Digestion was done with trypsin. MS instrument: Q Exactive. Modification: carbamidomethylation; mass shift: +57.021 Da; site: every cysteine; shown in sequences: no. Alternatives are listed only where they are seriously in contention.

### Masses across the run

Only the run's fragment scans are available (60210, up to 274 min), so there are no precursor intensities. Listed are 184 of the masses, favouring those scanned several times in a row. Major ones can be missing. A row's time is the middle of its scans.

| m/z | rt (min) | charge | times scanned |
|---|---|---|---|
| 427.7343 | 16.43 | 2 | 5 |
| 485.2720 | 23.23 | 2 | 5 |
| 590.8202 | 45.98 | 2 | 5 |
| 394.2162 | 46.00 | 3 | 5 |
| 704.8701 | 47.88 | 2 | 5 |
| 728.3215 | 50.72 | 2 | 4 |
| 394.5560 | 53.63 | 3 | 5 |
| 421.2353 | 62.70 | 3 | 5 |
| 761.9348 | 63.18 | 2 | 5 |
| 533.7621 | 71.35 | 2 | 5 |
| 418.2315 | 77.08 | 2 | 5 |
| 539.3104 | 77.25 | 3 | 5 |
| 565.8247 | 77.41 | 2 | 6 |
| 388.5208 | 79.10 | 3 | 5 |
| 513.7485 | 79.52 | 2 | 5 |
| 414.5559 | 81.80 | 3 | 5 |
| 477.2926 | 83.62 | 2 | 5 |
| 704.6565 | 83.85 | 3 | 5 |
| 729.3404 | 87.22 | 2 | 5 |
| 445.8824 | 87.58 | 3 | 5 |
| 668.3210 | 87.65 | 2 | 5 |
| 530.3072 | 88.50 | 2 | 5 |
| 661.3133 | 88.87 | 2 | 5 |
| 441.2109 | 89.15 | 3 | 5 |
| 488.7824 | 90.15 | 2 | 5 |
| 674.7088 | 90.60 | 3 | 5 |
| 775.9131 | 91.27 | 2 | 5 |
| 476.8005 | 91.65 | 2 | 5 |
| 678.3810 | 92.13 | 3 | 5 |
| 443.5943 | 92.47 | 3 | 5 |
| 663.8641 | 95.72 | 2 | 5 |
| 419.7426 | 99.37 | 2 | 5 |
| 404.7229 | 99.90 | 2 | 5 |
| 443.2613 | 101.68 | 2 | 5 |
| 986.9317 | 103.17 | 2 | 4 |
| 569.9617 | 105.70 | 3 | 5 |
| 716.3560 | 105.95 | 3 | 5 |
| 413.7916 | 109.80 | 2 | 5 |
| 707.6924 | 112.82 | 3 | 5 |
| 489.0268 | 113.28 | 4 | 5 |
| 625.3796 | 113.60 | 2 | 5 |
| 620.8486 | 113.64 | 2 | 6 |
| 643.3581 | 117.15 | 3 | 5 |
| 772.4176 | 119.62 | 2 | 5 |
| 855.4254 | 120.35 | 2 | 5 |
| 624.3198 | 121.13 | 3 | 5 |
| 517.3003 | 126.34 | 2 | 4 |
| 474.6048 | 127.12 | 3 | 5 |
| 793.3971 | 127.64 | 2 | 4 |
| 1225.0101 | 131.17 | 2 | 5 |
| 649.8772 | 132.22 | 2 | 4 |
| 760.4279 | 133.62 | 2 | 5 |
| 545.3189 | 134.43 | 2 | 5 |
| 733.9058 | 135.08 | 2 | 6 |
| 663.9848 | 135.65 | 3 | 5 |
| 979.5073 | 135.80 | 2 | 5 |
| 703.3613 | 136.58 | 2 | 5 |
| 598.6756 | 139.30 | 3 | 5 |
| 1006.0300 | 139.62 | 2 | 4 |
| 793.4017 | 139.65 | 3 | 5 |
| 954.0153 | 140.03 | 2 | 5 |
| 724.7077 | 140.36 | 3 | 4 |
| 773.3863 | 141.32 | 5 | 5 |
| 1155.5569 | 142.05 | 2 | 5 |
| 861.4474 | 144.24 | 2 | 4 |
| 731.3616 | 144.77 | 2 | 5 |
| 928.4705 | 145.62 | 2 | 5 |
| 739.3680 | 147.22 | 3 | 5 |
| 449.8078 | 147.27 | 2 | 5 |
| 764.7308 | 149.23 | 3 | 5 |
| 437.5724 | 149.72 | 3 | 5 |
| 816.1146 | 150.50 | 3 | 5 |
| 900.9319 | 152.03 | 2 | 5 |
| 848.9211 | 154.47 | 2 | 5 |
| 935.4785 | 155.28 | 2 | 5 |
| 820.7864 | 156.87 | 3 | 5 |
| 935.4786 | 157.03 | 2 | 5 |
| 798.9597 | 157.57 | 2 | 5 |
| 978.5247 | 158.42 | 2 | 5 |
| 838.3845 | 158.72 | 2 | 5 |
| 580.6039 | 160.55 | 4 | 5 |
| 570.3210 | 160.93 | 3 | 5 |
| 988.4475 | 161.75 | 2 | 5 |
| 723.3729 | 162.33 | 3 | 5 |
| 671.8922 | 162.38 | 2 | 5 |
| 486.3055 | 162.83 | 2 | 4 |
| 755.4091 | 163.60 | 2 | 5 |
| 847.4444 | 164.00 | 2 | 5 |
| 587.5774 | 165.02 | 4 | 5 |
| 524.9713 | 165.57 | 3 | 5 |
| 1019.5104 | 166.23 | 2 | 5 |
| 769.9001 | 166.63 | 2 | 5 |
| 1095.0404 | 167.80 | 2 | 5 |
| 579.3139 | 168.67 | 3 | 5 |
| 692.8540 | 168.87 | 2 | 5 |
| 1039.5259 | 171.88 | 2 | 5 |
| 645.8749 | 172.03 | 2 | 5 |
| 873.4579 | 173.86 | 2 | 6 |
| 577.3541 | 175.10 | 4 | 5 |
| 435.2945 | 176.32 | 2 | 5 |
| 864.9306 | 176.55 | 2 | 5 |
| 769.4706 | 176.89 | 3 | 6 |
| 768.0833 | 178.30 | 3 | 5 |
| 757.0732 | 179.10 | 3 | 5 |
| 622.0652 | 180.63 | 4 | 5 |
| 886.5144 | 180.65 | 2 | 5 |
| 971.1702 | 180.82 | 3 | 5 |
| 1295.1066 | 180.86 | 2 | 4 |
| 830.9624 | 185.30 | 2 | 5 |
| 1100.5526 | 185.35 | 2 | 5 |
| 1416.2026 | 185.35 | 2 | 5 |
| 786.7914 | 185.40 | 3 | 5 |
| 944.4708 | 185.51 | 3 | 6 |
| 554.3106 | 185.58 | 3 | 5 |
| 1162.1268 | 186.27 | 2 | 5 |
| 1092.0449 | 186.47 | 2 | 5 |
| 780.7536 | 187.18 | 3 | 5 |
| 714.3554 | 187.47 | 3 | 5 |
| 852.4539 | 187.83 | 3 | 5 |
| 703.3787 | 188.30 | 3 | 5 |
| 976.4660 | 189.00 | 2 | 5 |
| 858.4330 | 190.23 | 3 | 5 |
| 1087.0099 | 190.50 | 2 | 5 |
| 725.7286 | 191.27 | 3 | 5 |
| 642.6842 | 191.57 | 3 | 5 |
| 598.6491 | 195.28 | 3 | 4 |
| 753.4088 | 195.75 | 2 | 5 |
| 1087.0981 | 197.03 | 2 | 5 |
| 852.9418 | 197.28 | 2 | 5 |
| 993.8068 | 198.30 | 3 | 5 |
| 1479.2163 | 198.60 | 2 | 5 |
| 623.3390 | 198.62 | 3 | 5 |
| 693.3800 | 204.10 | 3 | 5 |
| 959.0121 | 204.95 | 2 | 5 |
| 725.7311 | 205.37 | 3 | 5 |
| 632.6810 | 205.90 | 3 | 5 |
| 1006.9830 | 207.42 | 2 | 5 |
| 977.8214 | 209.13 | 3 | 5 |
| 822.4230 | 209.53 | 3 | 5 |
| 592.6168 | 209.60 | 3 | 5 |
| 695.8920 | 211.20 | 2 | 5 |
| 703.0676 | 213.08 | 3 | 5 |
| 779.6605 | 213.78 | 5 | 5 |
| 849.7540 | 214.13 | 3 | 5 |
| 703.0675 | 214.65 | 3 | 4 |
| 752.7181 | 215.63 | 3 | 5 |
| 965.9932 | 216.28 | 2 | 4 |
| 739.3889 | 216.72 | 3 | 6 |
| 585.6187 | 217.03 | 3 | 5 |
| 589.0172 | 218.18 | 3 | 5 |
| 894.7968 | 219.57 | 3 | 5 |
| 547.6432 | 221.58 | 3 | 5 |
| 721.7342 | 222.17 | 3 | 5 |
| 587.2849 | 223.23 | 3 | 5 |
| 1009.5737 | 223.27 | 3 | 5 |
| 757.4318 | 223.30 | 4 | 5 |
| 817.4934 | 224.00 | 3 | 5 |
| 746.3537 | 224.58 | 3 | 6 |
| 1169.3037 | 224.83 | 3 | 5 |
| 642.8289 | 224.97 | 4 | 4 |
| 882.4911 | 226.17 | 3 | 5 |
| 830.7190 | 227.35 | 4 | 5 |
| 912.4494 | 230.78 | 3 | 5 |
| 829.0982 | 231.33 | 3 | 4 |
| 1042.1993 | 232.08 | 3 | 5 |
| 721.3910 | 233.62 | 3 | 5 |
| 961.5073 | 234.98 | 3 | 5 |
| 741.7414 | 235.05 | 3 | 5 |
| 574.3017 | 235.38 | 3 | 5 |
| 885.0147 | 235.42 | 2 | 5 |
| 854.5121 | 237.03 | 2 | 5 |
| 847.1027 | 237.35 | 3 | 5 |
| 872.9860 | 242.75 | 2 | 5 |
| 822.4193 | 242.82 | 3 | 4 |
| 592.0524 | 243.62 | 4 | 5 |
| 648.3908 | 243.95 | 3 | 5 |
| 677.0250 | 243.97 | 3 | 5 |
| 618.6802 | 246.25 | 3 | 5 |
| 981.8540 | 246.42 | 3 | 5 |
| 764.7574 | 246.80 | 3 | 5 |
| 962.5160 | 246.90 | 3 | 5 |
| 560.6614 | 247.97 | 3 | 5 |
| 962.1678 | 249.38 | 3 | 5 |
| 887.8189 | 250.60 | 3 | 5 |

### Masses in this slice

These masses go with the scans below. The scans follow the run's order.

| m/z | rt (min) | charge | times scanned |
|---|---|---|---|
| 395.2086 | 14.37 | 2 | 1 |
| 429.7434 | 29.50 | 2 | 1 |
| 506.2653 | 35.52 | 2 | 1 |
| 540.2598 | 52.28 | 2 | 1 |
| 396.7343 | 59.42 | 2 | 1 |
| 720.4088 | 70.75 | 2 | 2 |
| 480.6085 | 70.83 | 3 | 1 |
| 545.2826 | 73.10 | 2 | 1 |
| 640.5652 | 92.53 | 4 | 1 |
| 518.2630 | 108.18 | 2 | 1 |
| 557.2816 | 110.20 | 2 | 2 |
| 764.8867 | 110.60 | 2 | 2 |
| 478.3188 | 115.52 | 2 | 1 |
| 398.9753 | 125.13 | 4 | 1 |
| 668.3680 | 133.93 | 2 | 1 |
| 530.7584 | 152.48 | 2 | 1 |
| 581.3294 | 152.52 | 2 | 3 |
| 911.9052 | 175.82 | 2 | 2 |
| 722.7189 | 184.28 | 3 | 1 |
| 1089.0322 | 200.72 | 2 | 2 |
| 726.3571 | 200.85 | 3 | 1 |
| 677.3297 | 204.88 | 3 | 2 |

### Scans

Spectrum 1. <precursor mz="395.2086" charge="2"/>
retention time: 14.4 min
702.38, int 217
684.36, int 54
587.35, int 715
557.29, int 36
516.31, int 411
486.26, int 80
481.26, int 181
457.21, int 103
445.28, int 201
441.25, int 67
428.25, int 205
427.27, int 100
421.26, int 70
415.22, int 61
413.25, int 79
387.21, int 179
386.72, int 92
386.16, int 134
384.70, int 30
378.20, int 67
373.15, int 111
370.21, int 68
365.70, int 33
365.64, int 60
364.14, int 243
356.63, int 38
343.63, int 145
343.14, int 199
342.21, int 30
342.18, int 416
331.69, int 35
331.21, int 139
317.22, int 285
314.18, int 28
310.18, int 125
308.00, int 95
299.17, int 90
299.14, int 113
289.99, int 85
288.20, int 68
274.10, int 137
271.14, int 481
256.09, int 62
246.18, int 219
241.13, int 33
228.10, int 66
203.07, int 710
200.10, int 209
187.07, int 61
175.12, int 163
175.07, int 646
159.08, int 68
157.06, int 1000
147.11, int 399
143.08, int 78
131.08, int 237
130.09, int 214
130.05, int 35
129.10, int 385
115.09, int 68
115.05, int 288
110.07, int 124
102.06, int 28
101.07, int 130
Explained peaks: {"y1": 147.11, "y2": 246.18, "y3": 317.22, "y4": 445.28, "y5": 516.31, "y6": 587.35, "y7": 702.38, "b2": 203.07, "b3": 274.10, "y1-18": 129.10, "y1-17": 130.09, "y4-18": 427.27, "y4-17": 428.25, "y7-18": 684.36, "b3-18": 256.09, "a2": 175.07, "int(AAQ)": 271.14, "int(QAV)": 299.17, "int(AAQA)": 342.18, "int(AQAV)": 370.21, "immonium Q": 101.07}
Sequence: SDAAQAVK - confident, 99%

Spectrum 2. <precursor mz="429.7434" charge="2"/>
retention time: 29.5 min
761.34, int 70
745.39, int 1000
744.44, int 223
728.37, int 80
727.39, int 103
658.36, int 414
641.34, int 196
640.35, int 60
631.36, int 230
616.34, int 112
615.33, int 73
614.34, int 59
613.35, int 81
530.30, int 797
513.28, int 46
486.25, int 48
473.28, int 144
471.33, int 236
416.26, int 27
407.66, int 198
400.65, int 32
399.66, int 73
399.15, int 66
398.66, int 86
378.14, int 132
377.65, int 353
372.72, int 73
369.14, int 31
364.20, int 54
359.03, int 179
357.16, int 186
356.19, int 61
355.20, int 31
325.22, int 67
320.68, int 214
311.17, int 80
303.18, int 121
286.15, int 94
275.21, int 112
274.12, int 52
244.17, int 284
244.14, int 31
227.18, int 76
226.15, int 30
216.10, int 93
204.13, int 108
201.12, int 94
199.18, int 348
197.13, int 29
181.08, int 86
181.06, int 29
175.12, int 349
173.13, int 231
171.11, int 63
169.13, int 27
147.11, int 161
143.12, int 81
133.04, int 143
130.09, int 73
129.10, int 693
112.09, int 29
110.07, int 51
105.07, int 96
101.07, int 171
Explained peaks: {"y1": 175.12, "y2": 303.18, "y3": 416.26, "y4": 473.28, "y5": 530.30, "y6": 658.36, "y7": 745.39, "b2": 201.12, "y2-17": 286.15, "y5-17": 513.28, "y6-17": 641.34, "y7-18": 727.39, "y7-17": 728.37, "b3-18": 311.17, "a2": 173.13, "int(QGGL)": 356.19, "immonium Q": 101.07, "immonium R-17": 112.09}
Sequence: ISQGGLQR - confident, 99%

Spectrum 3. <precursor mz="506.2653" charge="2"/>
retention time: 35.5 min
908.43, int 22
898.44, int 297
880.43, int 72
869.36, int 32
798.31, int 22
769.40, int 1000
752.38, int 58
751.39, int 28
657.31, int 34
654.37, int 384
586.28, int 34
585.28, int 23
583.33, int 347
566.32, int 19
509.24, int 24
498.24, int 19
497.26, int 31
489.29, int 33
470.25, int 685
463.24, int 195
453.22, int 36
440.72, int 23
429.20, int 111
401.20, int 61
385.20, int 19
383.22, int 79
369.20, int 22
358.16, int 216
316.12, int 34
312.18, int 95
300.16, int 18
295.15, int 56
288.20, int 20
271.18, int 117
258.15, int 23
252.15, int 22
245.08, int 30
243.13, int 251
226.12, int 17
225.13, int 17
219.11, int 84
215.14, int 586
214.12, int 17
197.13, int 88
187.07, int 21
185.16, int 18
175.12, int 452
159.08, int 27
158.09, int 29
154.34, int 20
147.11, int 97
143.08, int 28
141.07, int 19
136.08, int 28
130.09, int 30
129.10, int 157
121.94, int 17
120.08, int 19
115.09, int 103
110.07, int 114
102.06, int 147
Explained peaks: {"y1": 175.12, "y2": 312.18, "y3": 383.22, "y4": 470.25, "y5": 583.33, "y6": 654.37, "y7": 769.40, "y7^2+": 385.20, "y8": 898.44, "b2": 243.13, "b3": 358.16, "b4": 429.20, "y1-17": 158.09, "y2-17": 295.15, "y4-17": 453.22, "y7-18": 751.39, "y8-18": 880.43, "y8-18^2+": 440.72, "b2-18": 225.13, "a2": 215.14, "a4": 401.20, "precursor-18^2+": 497.26, "int(SA-18)": 141.07, "int(SA)": 159.08, "int(DA)": 187.07, "int(ED)": 245.08, "int(DAI)": 300.16, "int(EDA)": 316.12, "immonium E": 102.06, "immonium H": 110.07}
Sequence: LEDAISAHR - confident, 99%

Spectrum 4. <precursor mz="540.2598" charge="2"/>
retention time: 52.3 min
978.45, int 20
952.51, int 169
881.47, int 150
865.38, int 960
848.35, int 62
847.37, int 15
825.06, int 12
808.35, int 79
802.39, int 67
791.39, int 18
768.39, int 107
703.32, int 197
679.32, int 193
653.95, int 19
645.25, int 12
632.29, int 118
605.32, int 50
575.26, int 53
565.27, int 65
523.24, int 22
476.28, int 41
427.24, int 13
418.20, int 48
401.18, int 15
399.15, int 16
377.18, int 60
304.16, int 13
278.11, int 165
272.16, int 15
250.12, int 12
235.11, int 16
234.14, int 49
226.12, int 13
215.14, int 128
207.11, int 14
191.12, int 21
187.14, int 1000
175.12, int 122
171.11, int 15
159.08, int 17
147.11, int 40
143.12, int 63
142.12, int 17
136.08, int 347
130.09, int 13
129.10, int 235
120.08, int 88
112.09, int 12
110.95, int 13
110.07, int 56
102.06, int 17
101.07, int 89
Explained peaks: {"y1": 175.12, "y2": 304.16, "y3": 418.20, "y4": 565.27, "y5": 679.32, "y6": 808.35, "y7": 865.38, "y8": 978.45, "b2": 215.14, "b3": 272.16, "y3-17": 401.18, "y7-18": 847.37, "y7-17": 848.35, "a2": 187.14, "int(LG-28)": 143.12, "int(LG)": 171.11, "immonium E": 102.06, "immonium R-17": 112.09, "immonium F": 120.08}
Sequence: TLGENFNER - confident, 99%
Likely co-fragmented peptide: KALYEISTR, 2+, precursor 540.81. Ions: y4 476.28, y5 605.32, y6 768.39, y7 881.47, y8 952.51

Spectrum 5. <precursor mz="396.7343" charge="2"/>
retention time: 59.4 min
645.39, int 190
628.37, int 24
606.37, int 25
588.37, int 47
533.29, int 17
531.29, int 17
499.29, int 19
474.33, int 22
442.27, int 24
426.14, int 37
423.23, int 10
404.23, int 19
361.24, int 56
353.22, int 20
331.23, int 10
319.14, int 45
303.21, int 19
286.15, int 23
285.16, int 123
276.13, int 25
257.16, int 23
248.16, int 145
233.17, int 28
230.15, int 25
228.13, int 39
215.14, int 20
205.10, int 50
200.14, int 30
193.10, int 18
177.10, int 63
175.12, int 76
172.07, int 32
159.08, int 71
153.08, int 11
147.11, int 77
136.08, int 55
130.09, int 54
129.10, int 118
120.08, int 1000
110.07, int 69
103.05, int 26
Explained peaks: {"y1": 147.11, "y2": 248.16, "y3": 361.24, "y4": 474.33, "y5": 588.37, "y6": 645.39, "b2": 205.10, "b3": 319.14, "y1-18": 129.10, "y1-17": 130.09, "y2-18": 230.15, "y6-17": 628.37, "a2": 177.10, "int(GN)": 172.07, "int(NL-28)": 200.14, "int(IT)": 215.14, "int(NL)": 228.13, "int(GNL)": 285.16, "int(NLIT)": 442.27, "immonium F": 120.08}
Sequence: FGNLITK - confident, 99%

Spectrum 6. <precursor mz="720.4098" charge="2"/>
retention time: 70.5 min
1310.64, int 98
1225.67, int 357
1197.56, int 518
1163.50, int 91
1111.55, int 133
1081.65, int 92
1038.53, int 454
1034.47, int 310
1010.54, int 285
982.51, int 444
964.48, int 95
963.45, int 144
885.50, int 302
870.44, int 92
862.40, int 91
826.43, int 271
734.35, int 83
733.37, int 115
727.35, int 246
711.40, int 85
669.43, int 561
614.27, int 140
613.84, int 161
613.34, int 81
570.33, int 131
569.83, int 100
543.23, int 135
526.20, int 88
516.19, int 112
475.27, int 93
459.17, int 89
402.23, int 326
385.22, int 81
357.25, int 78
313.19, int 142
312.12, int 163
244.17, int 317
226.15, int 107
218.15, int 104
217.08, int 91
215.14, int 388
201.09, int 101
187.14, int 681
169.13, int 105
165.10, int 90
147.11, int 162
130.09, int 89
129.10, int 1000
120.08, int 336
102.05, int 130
Explained peaks: {"y1": 147.11, "y2": 244.17, "y3": 357.25, "y6": 669.43, "y8": 885.50, "y11^2+": 569.83, "y12": 1225.67, "y12^2+": 613.34, "b2": 215.14, "y1-18": 129.10, "y1-17": 130.09, "y2-18": 226.15, "a2": 187.14, "precursor-18^2+": 711.40, "int(PSK)": 313.19}
Sequence: TLSGPVTDPSKLPK - confident, 99%

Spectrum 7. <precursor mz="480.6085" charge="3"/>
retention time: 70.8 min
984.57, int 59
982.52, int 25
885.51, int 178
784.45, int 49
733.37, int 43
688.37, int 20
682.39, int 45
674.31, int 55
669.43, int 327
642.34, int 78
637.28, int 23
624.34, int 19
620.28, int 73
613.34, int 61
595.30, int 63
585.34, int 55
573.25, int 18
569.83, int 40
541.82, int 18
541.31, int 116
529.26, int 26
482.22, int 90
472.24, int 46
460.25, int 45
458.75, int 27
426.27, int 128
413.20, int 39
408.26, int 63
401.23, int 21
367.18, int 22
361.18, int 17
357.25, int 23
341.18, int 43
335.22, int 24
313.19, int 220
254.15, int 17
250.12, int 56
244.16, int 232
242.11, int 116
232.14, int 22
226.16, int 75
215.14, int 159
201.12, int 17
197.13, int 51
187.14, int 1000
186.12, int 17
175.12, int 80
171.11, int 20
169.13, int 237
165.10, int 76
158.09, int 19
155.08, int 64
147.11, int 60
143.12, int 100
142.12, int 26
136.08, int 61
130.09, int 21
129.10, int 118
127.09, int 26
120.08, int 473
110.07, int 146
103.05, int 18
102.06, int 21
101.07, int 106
The same neutral mass as scan 6, in a different charge state and at about the same time. Shared peaks include scan 6's b2, y1, y2, y3, y6, y8, y11^2+ and y12^2+.
Explained peaks: {"y1": 147.11, "y2": 244.16, "y3": 357.25, "y6": 669.43, "y6^2+": 335.22, "y7": 784.45, "y8": 885.51, "y9": 984.57, "y10^2+": 541.31, "y11^2+": 569.83, "y12^2+": 613.34, "b2": 215.14, "y1-18": 129.10, "y1-17": 130.09, "y2-18": 226.16, "b2-18": 197.13, "b4-18": 341.18, "a2": 187.14, "int(GP-28)": 127.09, "int(GP)": 155.08, "int(LS)": 201.12, "int(SGP)": 242.11, "int(GPV)": 254.15, "int(PSK)": 313.19, "int(PVTD)": 413.20, "int(PSKL)": 426.27}
Sequence: TLSGPVTDPSKLPK - confident, 99%

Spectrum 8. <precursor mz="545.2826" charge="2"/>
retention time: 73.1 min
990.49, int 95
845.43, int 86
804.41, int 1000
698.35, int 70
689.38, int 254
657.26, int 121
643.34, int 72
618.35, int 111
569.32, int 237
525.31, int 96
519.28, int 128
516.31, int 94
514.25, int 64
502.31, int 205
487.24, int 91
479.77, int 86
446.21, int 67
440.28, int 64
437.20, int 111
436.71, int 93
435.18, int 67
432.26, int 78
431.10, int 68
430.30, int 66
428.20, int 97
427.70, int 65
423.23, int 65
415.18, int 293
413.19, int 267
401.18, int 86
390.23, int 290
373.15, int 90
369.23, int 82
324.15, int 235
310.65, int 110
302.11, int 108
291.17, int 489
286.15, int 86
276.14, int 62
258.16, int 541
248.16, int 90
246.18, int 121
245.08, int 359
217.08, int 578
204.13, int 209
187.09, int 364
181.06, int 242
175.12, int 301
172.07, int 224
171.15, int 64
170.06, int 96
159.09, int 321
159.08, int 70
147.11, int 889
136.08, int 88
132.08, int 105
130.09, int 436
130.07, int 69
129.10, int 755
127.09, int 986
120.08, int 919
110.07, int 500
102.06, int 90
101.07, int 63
Explained peaks: {"y1": 147.11, "y2": 204.13, "y3": 291.17, "y4": 390.23, "y5": 519.28, "y6": 618.35, "y7": 689.38, "y8": 804.41, "y9": 990.49, "b3": 401.18, "y1-18": 129.10, "y1-17": 130.09, "y9-17^2+": 487.24, "a2": 258.16, "int(WDA)": 373.15, "int(DAVE)": 415.18, "immonium E": 102.06, "immonium W": 159.09}
Sequence: VWDAVEVSGK - confident, 99%

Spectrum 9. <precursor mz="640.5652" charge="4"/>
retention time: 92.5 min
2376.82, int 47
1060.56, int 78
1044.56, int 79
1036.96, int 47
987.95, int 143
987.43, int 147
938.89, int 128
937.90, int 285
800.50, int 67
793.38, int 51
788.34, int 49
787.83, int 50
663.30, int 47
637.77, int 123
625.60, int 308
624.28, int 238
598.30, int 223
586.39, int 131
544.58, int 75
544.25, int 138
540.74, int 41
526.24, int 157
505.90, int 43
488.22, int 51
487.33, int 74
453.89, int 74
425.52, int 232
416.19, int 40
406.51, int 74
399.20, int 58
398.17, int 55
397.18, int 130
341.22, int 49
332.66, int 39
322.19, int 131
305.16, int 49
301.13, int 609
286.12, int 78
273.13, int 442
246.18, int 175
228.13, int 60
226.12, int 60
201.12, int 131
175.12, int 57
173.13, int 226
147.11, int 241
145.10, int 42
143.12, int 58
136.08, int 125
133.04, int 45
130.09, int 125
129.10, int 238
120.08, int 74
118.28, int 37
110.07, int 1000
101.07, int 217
Explained peaks: {"y1": 147.11, "y2": 246.18, "y4": 487.33, "y5": 586.39, "y7": 800.50, "y9": 1044.56, "b2": 301.13, "b4": 526.24, "b5": 663.30, "b9^2+": 540.74, "b10^3+": 406.51, "b11^2+": 637.77, "b11^3+": 425.52, "b13^3+": 505.90, "b14^3+": 544.25, "b16^2+": 937.90, "b16^3+": 625.60, "b17^2+": 987.43, "b18^2+": 1036.96, "y1-18": 129.10, "y1-17": 130.09, "b8-18^2+": 488.22, "a2": 273.13, "int(LS-28)": 173.13, "int(LS)": 201.12, "int(PQ)": 226.12, "int(VQ)": 228.13, "int(VQI)": 341.22, "immonium Q": 101.07, "immonium H": 110.07, "immonium C(cam)": 133.04, "immonium Y": 136.08}
Sequence: HYPQHCGLSHGLQDEDVVQIVK - confident, 99%

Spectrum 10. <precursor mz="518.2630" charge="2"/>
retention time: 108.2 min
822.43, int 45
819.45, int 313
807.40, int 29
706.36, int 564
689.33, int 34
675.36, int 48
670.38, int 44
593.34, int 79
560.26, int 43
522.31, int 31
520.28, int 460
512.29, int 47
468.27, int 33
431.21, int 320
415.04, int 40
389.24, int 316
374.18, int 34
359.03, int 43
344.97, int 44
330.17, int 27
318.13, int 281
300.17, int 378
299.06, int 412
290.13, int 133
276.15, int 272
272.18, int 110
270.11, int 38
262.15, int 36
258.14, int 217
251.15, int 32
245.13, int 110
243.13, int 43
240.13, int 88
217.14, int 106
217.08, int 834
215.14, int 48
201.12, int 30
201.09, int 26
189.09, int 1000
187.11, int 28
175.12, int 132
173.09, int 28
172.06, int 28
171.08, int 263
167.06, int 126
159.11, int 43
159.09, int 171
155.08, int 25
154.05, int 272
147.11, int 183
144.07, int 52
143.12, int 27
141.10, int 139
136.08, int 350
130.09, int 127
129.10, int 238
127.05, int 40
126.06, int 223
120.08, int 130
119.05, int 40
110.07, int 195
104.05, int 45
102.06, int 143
Explained peaks: {"y1": 147.11, "y2": 276.15, "y3": 389.24, "y4": 520.28, "y5": 706.36, "y6": 819.45, "b2": 217.08, "b3": 330.17, "y1-18": 129.10, "y1-17": 130.09, "y2-18": 258.14, "y5-17": 689.33, "a2": 189.09, "int(EI-28)": 215.14, "int(MI-28)": 217.14, "int(EI)": 243.13, "int(MI)": 245.13, "int(IW-28)": 272.18, "int(WM-28)": 290.13, "int(IW)": 300.17, "int(WM)": 318.13, "int(MIE)": 374.18, "int(IWM)": 431.21, "int(EIWM)": 560.26, "immonium E": 102.06, "immonium M": 104.05, "immonium W": 159.09}
Sequence: SEIWMIEK - probable, 95%

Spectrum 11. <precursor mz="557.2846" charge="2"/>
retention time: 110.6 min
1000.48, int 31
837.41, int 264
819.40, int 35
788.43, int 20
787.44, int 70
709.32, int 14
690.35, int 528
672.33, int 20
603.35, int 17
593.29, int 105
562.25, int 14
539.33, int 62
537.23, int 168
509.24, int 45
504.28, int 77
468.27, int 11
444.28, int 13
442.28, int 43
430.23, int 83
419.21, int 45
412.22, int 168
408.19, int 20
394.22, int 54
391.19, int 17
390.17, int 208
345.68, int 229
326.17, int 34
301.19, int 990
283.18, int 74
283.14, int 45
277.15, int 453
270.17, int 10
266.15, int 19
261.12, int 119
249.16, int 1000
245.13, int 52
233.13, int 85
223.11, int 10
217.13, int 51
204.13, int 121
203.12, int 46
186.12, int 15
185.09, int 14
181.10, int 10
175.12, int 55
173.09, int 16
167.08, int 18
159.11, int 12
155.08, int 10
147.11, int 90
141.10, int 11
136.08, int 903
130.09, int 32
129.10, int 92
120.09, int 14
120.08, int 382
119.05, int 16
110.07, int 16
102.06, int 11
Explained peaks: {"y1": 147.11, "y2": 204.13, "y3": 301.19, "y4": 430.23, "y5": 593.29, "y6": 690.35, "y6^2+": 345.68, "y7": 837.41, "y7^2+": 419.21, "y8": 1000.48, "b2": 277.15, "y1-18": 129.10, "y1-17": 130.09, "y2-18": 186.12, "y3-18": 283.18, "y4-18": 412.22, "y6-18": 672.33, "y7-18": 819.40, "a2": 249.16, "int(PG)": 155.08, "int(FP-28)": 217.13, "int(PY-28)": 233.13, "int(FP)": 245.13, "int(PY)": 261.12, "int(PYE)": 390.17, "int(YFP)": 408.19, "int(FPYE)": 537.23, "immonium E": 102.06, "immonium F": 120.08, "immonium Y": 136.08}
Sequence: LYFPYEPGK - confident, 99%

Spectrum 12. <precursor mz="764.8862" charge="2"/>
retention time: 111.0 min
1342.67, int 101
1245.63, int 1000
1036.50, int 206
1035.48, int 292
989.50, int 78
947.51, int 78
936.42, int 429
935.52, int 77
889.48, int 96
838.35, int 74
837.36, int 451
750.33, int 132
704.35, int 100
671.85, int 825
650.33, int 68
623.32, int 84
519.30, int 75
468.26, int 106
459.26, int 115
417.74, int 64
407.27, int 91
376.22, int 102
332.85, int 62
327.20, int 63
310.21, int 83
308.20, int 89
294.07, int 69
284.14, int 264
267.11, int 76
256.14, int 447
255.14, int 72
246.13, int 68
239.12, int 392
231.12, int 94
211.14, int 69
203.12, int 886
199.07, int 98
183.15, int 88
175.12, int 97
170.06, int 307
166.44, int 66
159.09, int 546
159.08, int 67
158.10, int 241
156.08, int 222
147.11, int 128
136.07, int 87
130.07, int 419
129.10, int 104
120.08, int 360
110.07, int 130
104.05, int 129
Explained peaks: {"y1": 147.11, "y4": 376.22, "y8": 750.33, "y9": 837.36, "y10": 936.42, "y11": 1035.48, "y13": 1245.63, "y13^2+": 623.32, "y14": 1342.67, "y14^2+": 671.85, "b2": 284.14, "y1-18": 129.10, "a2": 256.14, "int(PL-28)": 183.15, "int(PL)": 211.14, "int(PPL)": 308.20, "int(PLV)": 310.21, "int(PPLV)": 407.27, "immonium W": 159.09}
Sequence: WPPLVVSGSDDGTAK - confident, 99%

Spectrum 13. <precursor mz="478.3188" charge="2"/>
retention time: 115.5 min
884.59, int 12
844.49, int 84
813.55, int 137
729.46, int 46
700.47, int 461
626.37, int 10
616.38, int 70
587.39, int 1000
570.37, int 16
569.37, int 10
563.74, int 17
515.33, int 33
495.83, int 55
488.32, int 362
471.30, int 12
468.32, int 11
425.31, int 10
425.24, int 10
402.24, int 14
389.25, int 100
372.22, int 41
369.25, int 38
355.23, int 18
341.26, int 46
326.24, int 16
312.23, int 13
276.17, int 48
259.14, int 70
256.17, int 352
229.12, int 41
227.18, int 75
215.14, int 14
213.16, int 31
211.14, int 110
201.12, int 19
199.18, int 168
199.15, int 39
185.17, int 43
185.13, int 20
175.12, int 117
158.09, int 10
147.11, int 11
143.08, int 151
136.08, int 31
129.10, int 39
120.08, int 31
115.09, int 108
Explained peaks: {"y1": 175.12, "y2": 276.17, "y3": 389.25, "y4": 488.32, "y5": 587.39, "y6": 700.47, "y7": 813.55, "y8": 884.59, "b2": 143.08, "b3": 256.17, "b4": 369.25, "b5": 468.32, "y1-17": 158.09, "y2-17": 259.14, "y3-17": 372.22, "y4-17": 471.30, "y5-18": 569.37, "y5-17": 570.37, "a2": 115.09, "a4": 341.26, "int(AL)": 185.13, "int(IV-28)": 185.17, "int(VV)": 199.15, "int(LI-28)": 199.18, "int(IV)": 213.16, "int(LT)": 215.14, "int(LI)": 227.18, "int(IVV)": 312.23, "int(LIV)": 326.24, "int(LIVV)": 425.31}
Sequence: AALIVVLTR - confident, 99%

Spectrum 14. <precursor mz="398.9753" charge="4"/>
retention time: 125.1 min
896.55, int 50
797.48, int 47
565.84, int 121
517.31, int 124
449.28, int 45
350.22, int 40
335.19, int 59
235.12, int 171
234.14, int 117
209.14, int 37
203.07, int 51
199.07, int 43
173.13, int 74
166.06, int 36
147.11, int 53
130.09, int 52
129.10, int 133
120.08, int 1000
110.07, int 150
Explained peaks: {"y1": 147.11, "y2": 234.14, "y3": 335.19, "y7": 797.48, "y8": 896.55, "y9^2+": 517.31, "y10^2+": 565.84, "y1-18": 129.10, "y1-17": 130.09, "int(DS)": 203.07, "int(PH)": 235.12, "int(VHI)": 350.22, "immonium H": 110.07, "immonium F": 120.08}
Sequence: FDSLPHVVHILTSK - confident, 99%

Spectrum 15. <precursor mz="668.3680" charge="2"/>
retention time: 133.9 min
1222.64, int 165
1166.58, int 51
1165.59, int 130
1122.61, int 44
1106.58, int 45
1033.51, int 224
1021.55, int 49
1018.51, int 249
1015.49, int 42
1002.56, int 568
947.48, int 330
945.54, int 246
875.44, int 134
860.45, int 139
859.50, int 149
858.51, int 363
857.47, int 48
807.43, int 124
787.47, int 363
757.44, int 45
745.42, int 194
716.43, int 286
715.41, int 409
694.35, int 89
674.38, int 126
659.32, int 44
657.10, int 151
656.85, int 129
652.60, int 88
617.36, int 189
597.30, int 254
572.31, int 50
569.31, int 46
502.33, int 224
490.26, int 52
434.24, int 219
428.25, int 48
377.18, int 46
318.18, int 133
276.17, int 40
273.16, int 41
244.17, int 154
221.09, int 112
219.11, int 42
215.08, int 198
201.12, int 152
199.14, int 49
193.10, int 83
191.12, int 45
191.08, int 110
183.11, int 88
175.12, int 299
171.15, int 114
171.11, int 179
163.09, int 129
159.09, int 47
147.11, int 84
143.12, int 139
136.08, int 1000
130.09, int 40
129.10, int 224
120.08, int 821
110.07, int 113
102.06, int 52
Explained peaks: {"y1": 175.12, "y2": 276.17, "y4": 502.33, "y5": 617.36, "y6": 716.43, "y7": 787.47, "y8": 858.51, "y9": 945.54, "y10": 1002.56, "y12": 1222.64, "b2": 171.11, "b10": 947.48, "a2": 143.12, "int(GY-28)": 193.10, "int(GY)": 221.09, "immonium Y": 136.08}
Sequence: LGYGSAAVDLLTR - confident, 99%

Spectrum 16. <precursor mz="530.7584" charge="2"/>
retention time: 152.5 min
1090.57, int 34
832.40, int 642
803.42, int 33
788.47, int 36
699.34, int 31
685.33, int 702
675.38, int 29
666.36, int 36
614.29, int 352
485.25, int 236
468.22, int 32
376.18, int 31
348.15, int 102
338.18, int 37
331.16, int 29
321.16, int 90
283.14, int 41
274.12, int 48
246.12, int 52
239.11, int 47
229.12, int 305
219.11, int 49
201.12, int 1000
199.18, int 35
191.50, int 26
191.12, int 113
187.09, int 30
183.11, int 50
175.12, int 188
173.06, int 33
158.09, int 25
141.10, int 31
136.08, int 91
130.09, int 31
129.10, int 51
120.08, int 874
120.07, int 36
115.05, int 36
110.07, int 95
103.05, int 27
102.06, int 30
Explained peaks: {"y1": 175.12, "y2": 338.18, "y3": 485.25, "y4": 614.29, "y5": 685.33, "y6": 832.40, "b2": 229.12, "b3": 376.18, "y1-17": 158.09, "y2-17": 321.16, "y3-17": 468.22, "a2": 201.12, "int(FA-28)": 191.12, "int(FA)": 219.11, "int(FAE)": 348.15, "immonium E": 102.06, "immonium F": 120.08, "immonium Y": 136.08}
Sequence: DLFAEFYR - confident, 99%

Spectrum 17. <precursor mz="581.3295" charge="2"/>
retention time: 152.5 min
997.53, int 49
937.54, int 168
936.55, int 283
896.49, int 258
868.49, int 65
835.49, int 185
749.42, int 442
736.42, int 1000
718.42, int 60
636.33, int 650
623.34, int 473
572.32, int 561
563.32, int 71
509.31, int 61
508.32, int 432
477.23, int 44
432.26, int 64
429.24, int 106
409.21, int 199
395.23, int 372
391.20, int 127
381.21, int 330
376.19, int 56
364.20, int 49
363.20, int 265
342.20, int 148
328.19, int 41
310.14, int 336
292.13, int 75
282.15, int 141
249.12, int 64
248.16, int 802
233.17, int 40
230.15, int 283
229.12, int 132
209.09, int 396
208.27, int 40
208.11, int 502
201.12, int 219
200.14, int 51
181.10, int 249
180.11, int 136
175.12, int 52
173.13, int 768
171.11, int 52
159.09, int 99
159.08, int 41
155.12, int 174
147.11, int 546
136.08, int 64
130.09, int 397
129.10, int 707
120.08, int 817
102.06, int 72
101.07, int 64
Explained peaks: {"y1": 147.11, "y2": 248.16, "y3": 395.23, "y4": 508.32, "y5": 623.34, "y6": 736.42, "y7": 835.49, "y8": 936.55, "y1-18": 129.10, "y1-17": 130.09, "y2-18": 230.15, "y6-18": 718.42, "b2-18": 208.11, "b2-17": 209.09, "b3-17": 310.14, "b4-17": 409.21, "b6-18": 636.33, "b7-18": 749.42, "b8-18": 896.49, "b9-18": 997.53, "a1": 101.07, "precursor-18^2+": 572.32, "int(TV-28)": 173.13, "int(TV)": 201.12, "int(LD)": 229.12, "int(FT)": 249.12, "int(VLD)": 328.19, "int(LDL)": 342.20, "int(DLF)": 376.19, "int(TVLD)": 429.24, "int(DLFT)": 477.23, "immonium F": 120.08}
Sequence: QPTVLDLFTK - confident, 99%

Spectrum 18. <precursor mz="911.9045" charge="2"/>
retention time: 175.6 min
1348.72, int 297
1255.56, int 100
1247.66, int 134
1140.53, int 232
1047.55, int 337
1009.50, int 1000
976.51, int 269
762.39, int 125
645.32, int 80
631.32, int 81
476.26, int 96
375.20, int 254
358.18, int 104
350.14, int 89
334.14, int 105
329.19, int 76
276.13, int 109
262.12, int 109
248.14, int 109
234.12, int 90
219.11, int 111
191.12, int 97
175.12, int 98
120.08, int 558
Explained peaks: {"y9": 1009.50, "y10": 1140.53, "y11": 1255.56, "b2": 219.11, "b3": 334.14, "a2": 191.12, "int(PGFTLE)": 645.32, "immonium F": 120.08}
Sequence: FADSFDMPGFTLESMK - probable, 90%

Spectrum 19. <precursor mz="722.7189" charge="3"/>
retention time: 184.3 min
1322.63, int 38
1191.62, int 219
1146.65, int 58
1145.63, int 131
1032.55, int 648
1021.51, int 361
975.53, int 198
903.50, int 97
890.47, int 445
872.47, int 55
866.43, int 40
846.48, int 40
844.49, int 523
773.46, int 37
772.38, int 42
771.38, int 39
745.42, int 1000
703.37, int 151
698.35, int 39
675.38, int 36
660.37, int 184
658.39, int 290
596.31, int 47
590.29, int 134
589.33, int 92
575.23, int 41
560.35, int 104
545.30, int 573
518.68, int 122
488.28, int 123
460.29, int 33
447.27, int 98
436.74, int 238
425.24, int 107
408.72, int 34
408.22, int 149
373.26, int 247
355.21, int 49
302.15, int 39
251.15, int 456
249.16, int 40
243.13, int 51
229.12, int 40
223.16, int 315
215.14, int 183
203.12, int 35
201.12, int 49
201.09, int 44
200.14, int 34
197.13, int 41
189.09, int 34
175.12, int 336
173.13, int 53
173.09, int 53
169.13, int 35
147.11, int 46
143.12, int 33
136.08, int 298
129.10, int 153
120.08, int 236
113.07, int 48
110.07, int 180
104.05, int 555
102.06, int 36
Explained peaks: {"y1": 175.12, "y3": 373.26, "y4": 488.28, "y5": 545.30, "y6": 658.39, "y7": 745.42, "y8": 844.49, "y9": 975.53, "y10": 1032.55, "y11": 1145.63, "b2": 251.15, "b4": 447.27, "b5": 560.35, "b6": 675.38, "b9": 890.47, "b10": 1021.51, "b12": 1191.62, "b12^2+": 596.31, "b8-18^2+": 408.22, "b9-18": 872.47, "b9-18^2+": 436.74, "a2": 223.16, "int(PV-28)": 169.13, "int(SI-28)": 173.13, "int(PV)": 197.13, "int(SI)": 201.12, "int(ID)": 229.12, "int(GML)": 302.15, "int(PVID)": 425.24, "immonium M": 104.05, "immonium H": 110.07}
Sequence: HIPVIDGTGMLGMVSIGDVVR - confident, 99%

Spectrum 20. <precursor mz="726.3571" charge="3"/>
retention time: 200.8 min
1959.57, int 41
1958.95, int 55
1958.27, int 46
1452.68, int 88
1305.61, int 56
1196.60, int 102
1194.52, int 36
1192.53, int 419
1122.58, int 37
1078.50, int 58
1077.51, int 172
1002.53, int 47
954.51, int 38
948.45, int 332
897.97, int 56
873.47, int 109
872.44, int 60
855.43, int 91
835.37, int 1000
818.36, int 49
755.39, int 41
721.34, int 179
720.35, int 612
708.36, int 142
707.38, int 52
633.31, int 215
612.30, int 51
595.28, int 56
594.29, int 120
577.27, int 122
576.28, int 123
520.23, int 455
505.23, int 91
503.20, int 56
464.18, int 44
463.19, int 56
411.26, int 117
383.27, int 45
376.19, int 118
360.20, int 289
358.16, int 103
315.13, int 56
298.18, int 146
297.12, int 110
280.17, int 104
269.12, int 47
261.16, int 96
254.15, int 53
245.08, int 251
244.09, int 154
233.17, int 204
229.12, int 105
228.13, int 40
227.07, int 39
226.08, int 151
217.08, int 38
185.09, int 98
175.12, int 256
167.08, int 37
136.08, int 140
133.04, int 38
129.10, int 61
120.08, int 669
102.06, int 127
Explained peaks: {"y1": 175.12, "y3": 360.20, "y4": 520.23, "y5": 633.31, "y6": 720.35, "y7": 835.37, "y8": 948.45, "y10": 1192.53, "y11": 1305.61, "y12": 1452.68, "b2": 244.09, "b3": 315.13, "b6": 612.30, "b8": 872.44, "y4-17": 503.20, "b2-18": 226.08, "b2-17": 227.07, "b3-18": 297.12, "b6-18": 594.29, "b6-17": 595.28, "b7-18": 707.38, "b7-17": 708.36, "b8-17": 855.43, "a1": 102.06, "int(PS-18)": 167.08, "int(PS)": 185.09, "int(DE-28)": 217.08, "int(ID)": 229.12, "int(IF-28)": 233.17, "int(DE)": 245.08, "int(IF)": 261.16, "int(PSI-18)": 280.17, "int(PSI)": 298.18, "int(IDE)": 358.16, "int(FID)": 376.19, "int(PSII)": 411.26, "int(FIDE)": 505.23, "immonium F": 120.08, "immonium C(cam)": 133.04}
Sequence: ENAPSIIFIDEIDSLCGQR - confident, 99%

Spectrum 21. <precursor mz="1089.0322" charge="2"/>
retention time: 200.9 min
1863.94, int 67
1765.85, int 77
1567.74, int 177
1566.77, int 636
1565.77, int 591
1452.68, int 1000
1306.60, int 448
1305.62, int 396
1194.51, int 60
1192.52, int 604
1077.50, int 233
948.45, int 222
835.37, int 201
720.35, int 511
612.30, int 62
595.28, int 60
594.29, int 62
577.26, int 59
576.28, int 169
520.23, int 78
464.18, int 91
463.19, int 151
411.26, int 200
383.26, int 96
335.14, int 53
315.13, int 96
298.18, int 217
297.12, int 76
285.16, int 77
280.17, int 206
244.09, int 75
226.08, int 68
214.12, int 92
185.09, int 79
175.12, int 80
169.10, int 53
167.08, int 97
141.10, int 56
Same neutral mass as scan 20, in a different charge state and at about the same time. Shared peaks include that scan's y1, y4, y6, y7, y8, y10, y11 and y12.
Explained peaks: {"y1": 175.12, "y4": 520.23, "y6": 720.35, "y7": 835.37, "y8": 948.45, "y9": 1077.50, "y10": 1192.52, "y11": 1305.62, "y12": 1452.68, "y13": 1565.77, "y15": 1765.85, "b2": 244.09, "b3": 315.13, "b6": 612.30, "b2-18": 226.08, "b3-18": 297.12, "b6-18": 594.29, "b6-17": 595.28, "int(AP-28)": 141.10, "int(PS-18)": 167.08, "int(AP)": 169.10, "int(PS)": 185.09, "int(PSI-18)": 280.17, "int(PSI)": 298.18, "int(PSII)": 411.26, "y13 iso1": 1566.77}
Sequence: ENAPSIIFIDEIDSLCGQR - confident, 99%

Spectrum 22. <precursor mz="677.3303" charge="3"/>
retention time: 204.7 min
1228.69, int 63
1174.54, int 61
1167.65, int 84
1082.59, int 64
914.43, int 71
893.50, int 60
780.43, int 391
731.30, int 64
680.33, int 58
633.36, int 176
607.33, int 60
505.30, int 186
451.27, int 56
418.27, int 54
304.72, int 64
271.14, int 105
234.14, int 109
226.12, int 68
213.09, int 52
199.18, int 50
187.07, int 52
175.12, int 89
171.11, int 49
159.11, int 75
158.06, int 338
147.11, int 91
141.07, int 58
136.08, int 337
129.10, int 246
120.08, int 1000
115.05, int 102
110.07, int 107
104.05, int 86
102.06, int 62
Explained peaks: {"y1": 147.11, "y2": 234.14, "y4": 418.27, "y5": 505.30, "y6": 633.36, "y7": 780.43, "b2": 187.07, "y1-18": 129.10, "immonium E": 102.06, "immonium F": 120.08}
Sequence: ADDGTAAEAFSTLFQSALSK - probable, 90%

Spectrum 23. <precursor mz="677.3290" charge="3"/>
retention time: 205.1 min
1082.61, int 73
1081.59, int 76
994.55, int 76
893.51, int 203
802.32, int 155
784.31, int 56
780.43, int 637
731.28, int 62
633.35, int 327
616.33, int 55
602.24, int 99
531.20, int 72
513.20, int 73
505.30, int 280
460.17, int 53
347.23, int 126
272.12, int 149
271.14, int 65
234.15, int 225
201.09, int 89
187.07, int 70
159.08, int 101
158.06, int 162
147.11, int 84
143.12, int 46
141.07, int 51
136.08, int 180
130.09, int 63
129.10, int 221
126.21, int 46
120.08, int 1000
The same precursor as scan 22 and at about the same time. Shared peaks include that scan's b2, y1, y2, y5, y6 and y7.
Explained peaks: {"y1": 147.11, "y2": 234.15, "y3": 347.23, "y5": 505.30, "y6": 633.35, "y7": 780.43, "y8": 893.51, "y9": 994.55, "y10": 1081.59, "b2": 187.07, "b5": 460.17, "b6": 531.20, "b7": 602.24, "b8": 731.28, "b9": 802.32, "y1-18": 129.10, "y1-17": 130.09, "y6-17": 616.33, "b6-18": 513.20, "b9-18": 784.31, "a2": 159.08, "int(AE)": 201.09, "int(AAE)": 272.12, "immonium F": 120.08}
Sequence: ADDGTAAEAFSTLFQSALSK - confident, 99%

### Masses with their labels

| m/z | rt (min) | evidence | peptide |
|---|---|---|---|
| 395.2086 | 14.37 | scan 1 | SDAAQAVK |
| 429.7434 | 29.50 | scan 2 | ISQGGLQR |
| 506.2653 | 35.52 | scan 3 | LEDAISAHR |
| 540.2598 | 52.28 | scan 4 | TLGENFNER |
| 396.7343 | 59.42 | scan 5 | FGNLITK |
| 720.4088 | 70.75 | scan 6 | TLSGPVTDPSKLPK |
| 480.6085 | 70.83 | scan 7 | TLSGPVTDPSKLPK |
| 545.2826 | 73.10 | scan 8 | VWDAVEVSGK |
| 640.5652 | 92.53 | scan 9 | HYPQHCGLSHGLQDEDVVQIVK |
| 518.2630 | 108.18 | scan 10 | SEIWMIEK |
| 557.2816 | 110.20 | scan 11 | LYFPYEPGK |
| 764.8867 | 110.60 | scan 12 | WPPLVVSGSDDGTAK |
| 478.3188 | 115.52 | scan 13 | AALIVVLTR |
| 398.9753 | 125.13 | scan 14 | FDSLPHVVHILTSK |
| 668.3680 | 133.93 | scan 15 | LGYGSAAVDLLTR |
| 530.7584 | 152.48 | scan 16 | DLFAEFYR |
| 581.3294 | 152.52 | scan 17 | QPTVLDLFTK |
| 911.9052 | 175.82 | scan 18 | FADSFDMPGFTLESMK |
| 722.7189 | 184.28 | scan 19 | HIPVIDGTGMLGMVSIGDVVR |
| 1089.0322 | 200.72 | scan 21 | ENAPSIIFIDEIDSLCGQR |
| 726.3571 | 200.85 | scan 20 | ENAPSIIFIDEIDSLCGQR |
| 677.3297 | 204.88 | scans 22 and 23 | ADDGTAAEAFSTLFQSALSK |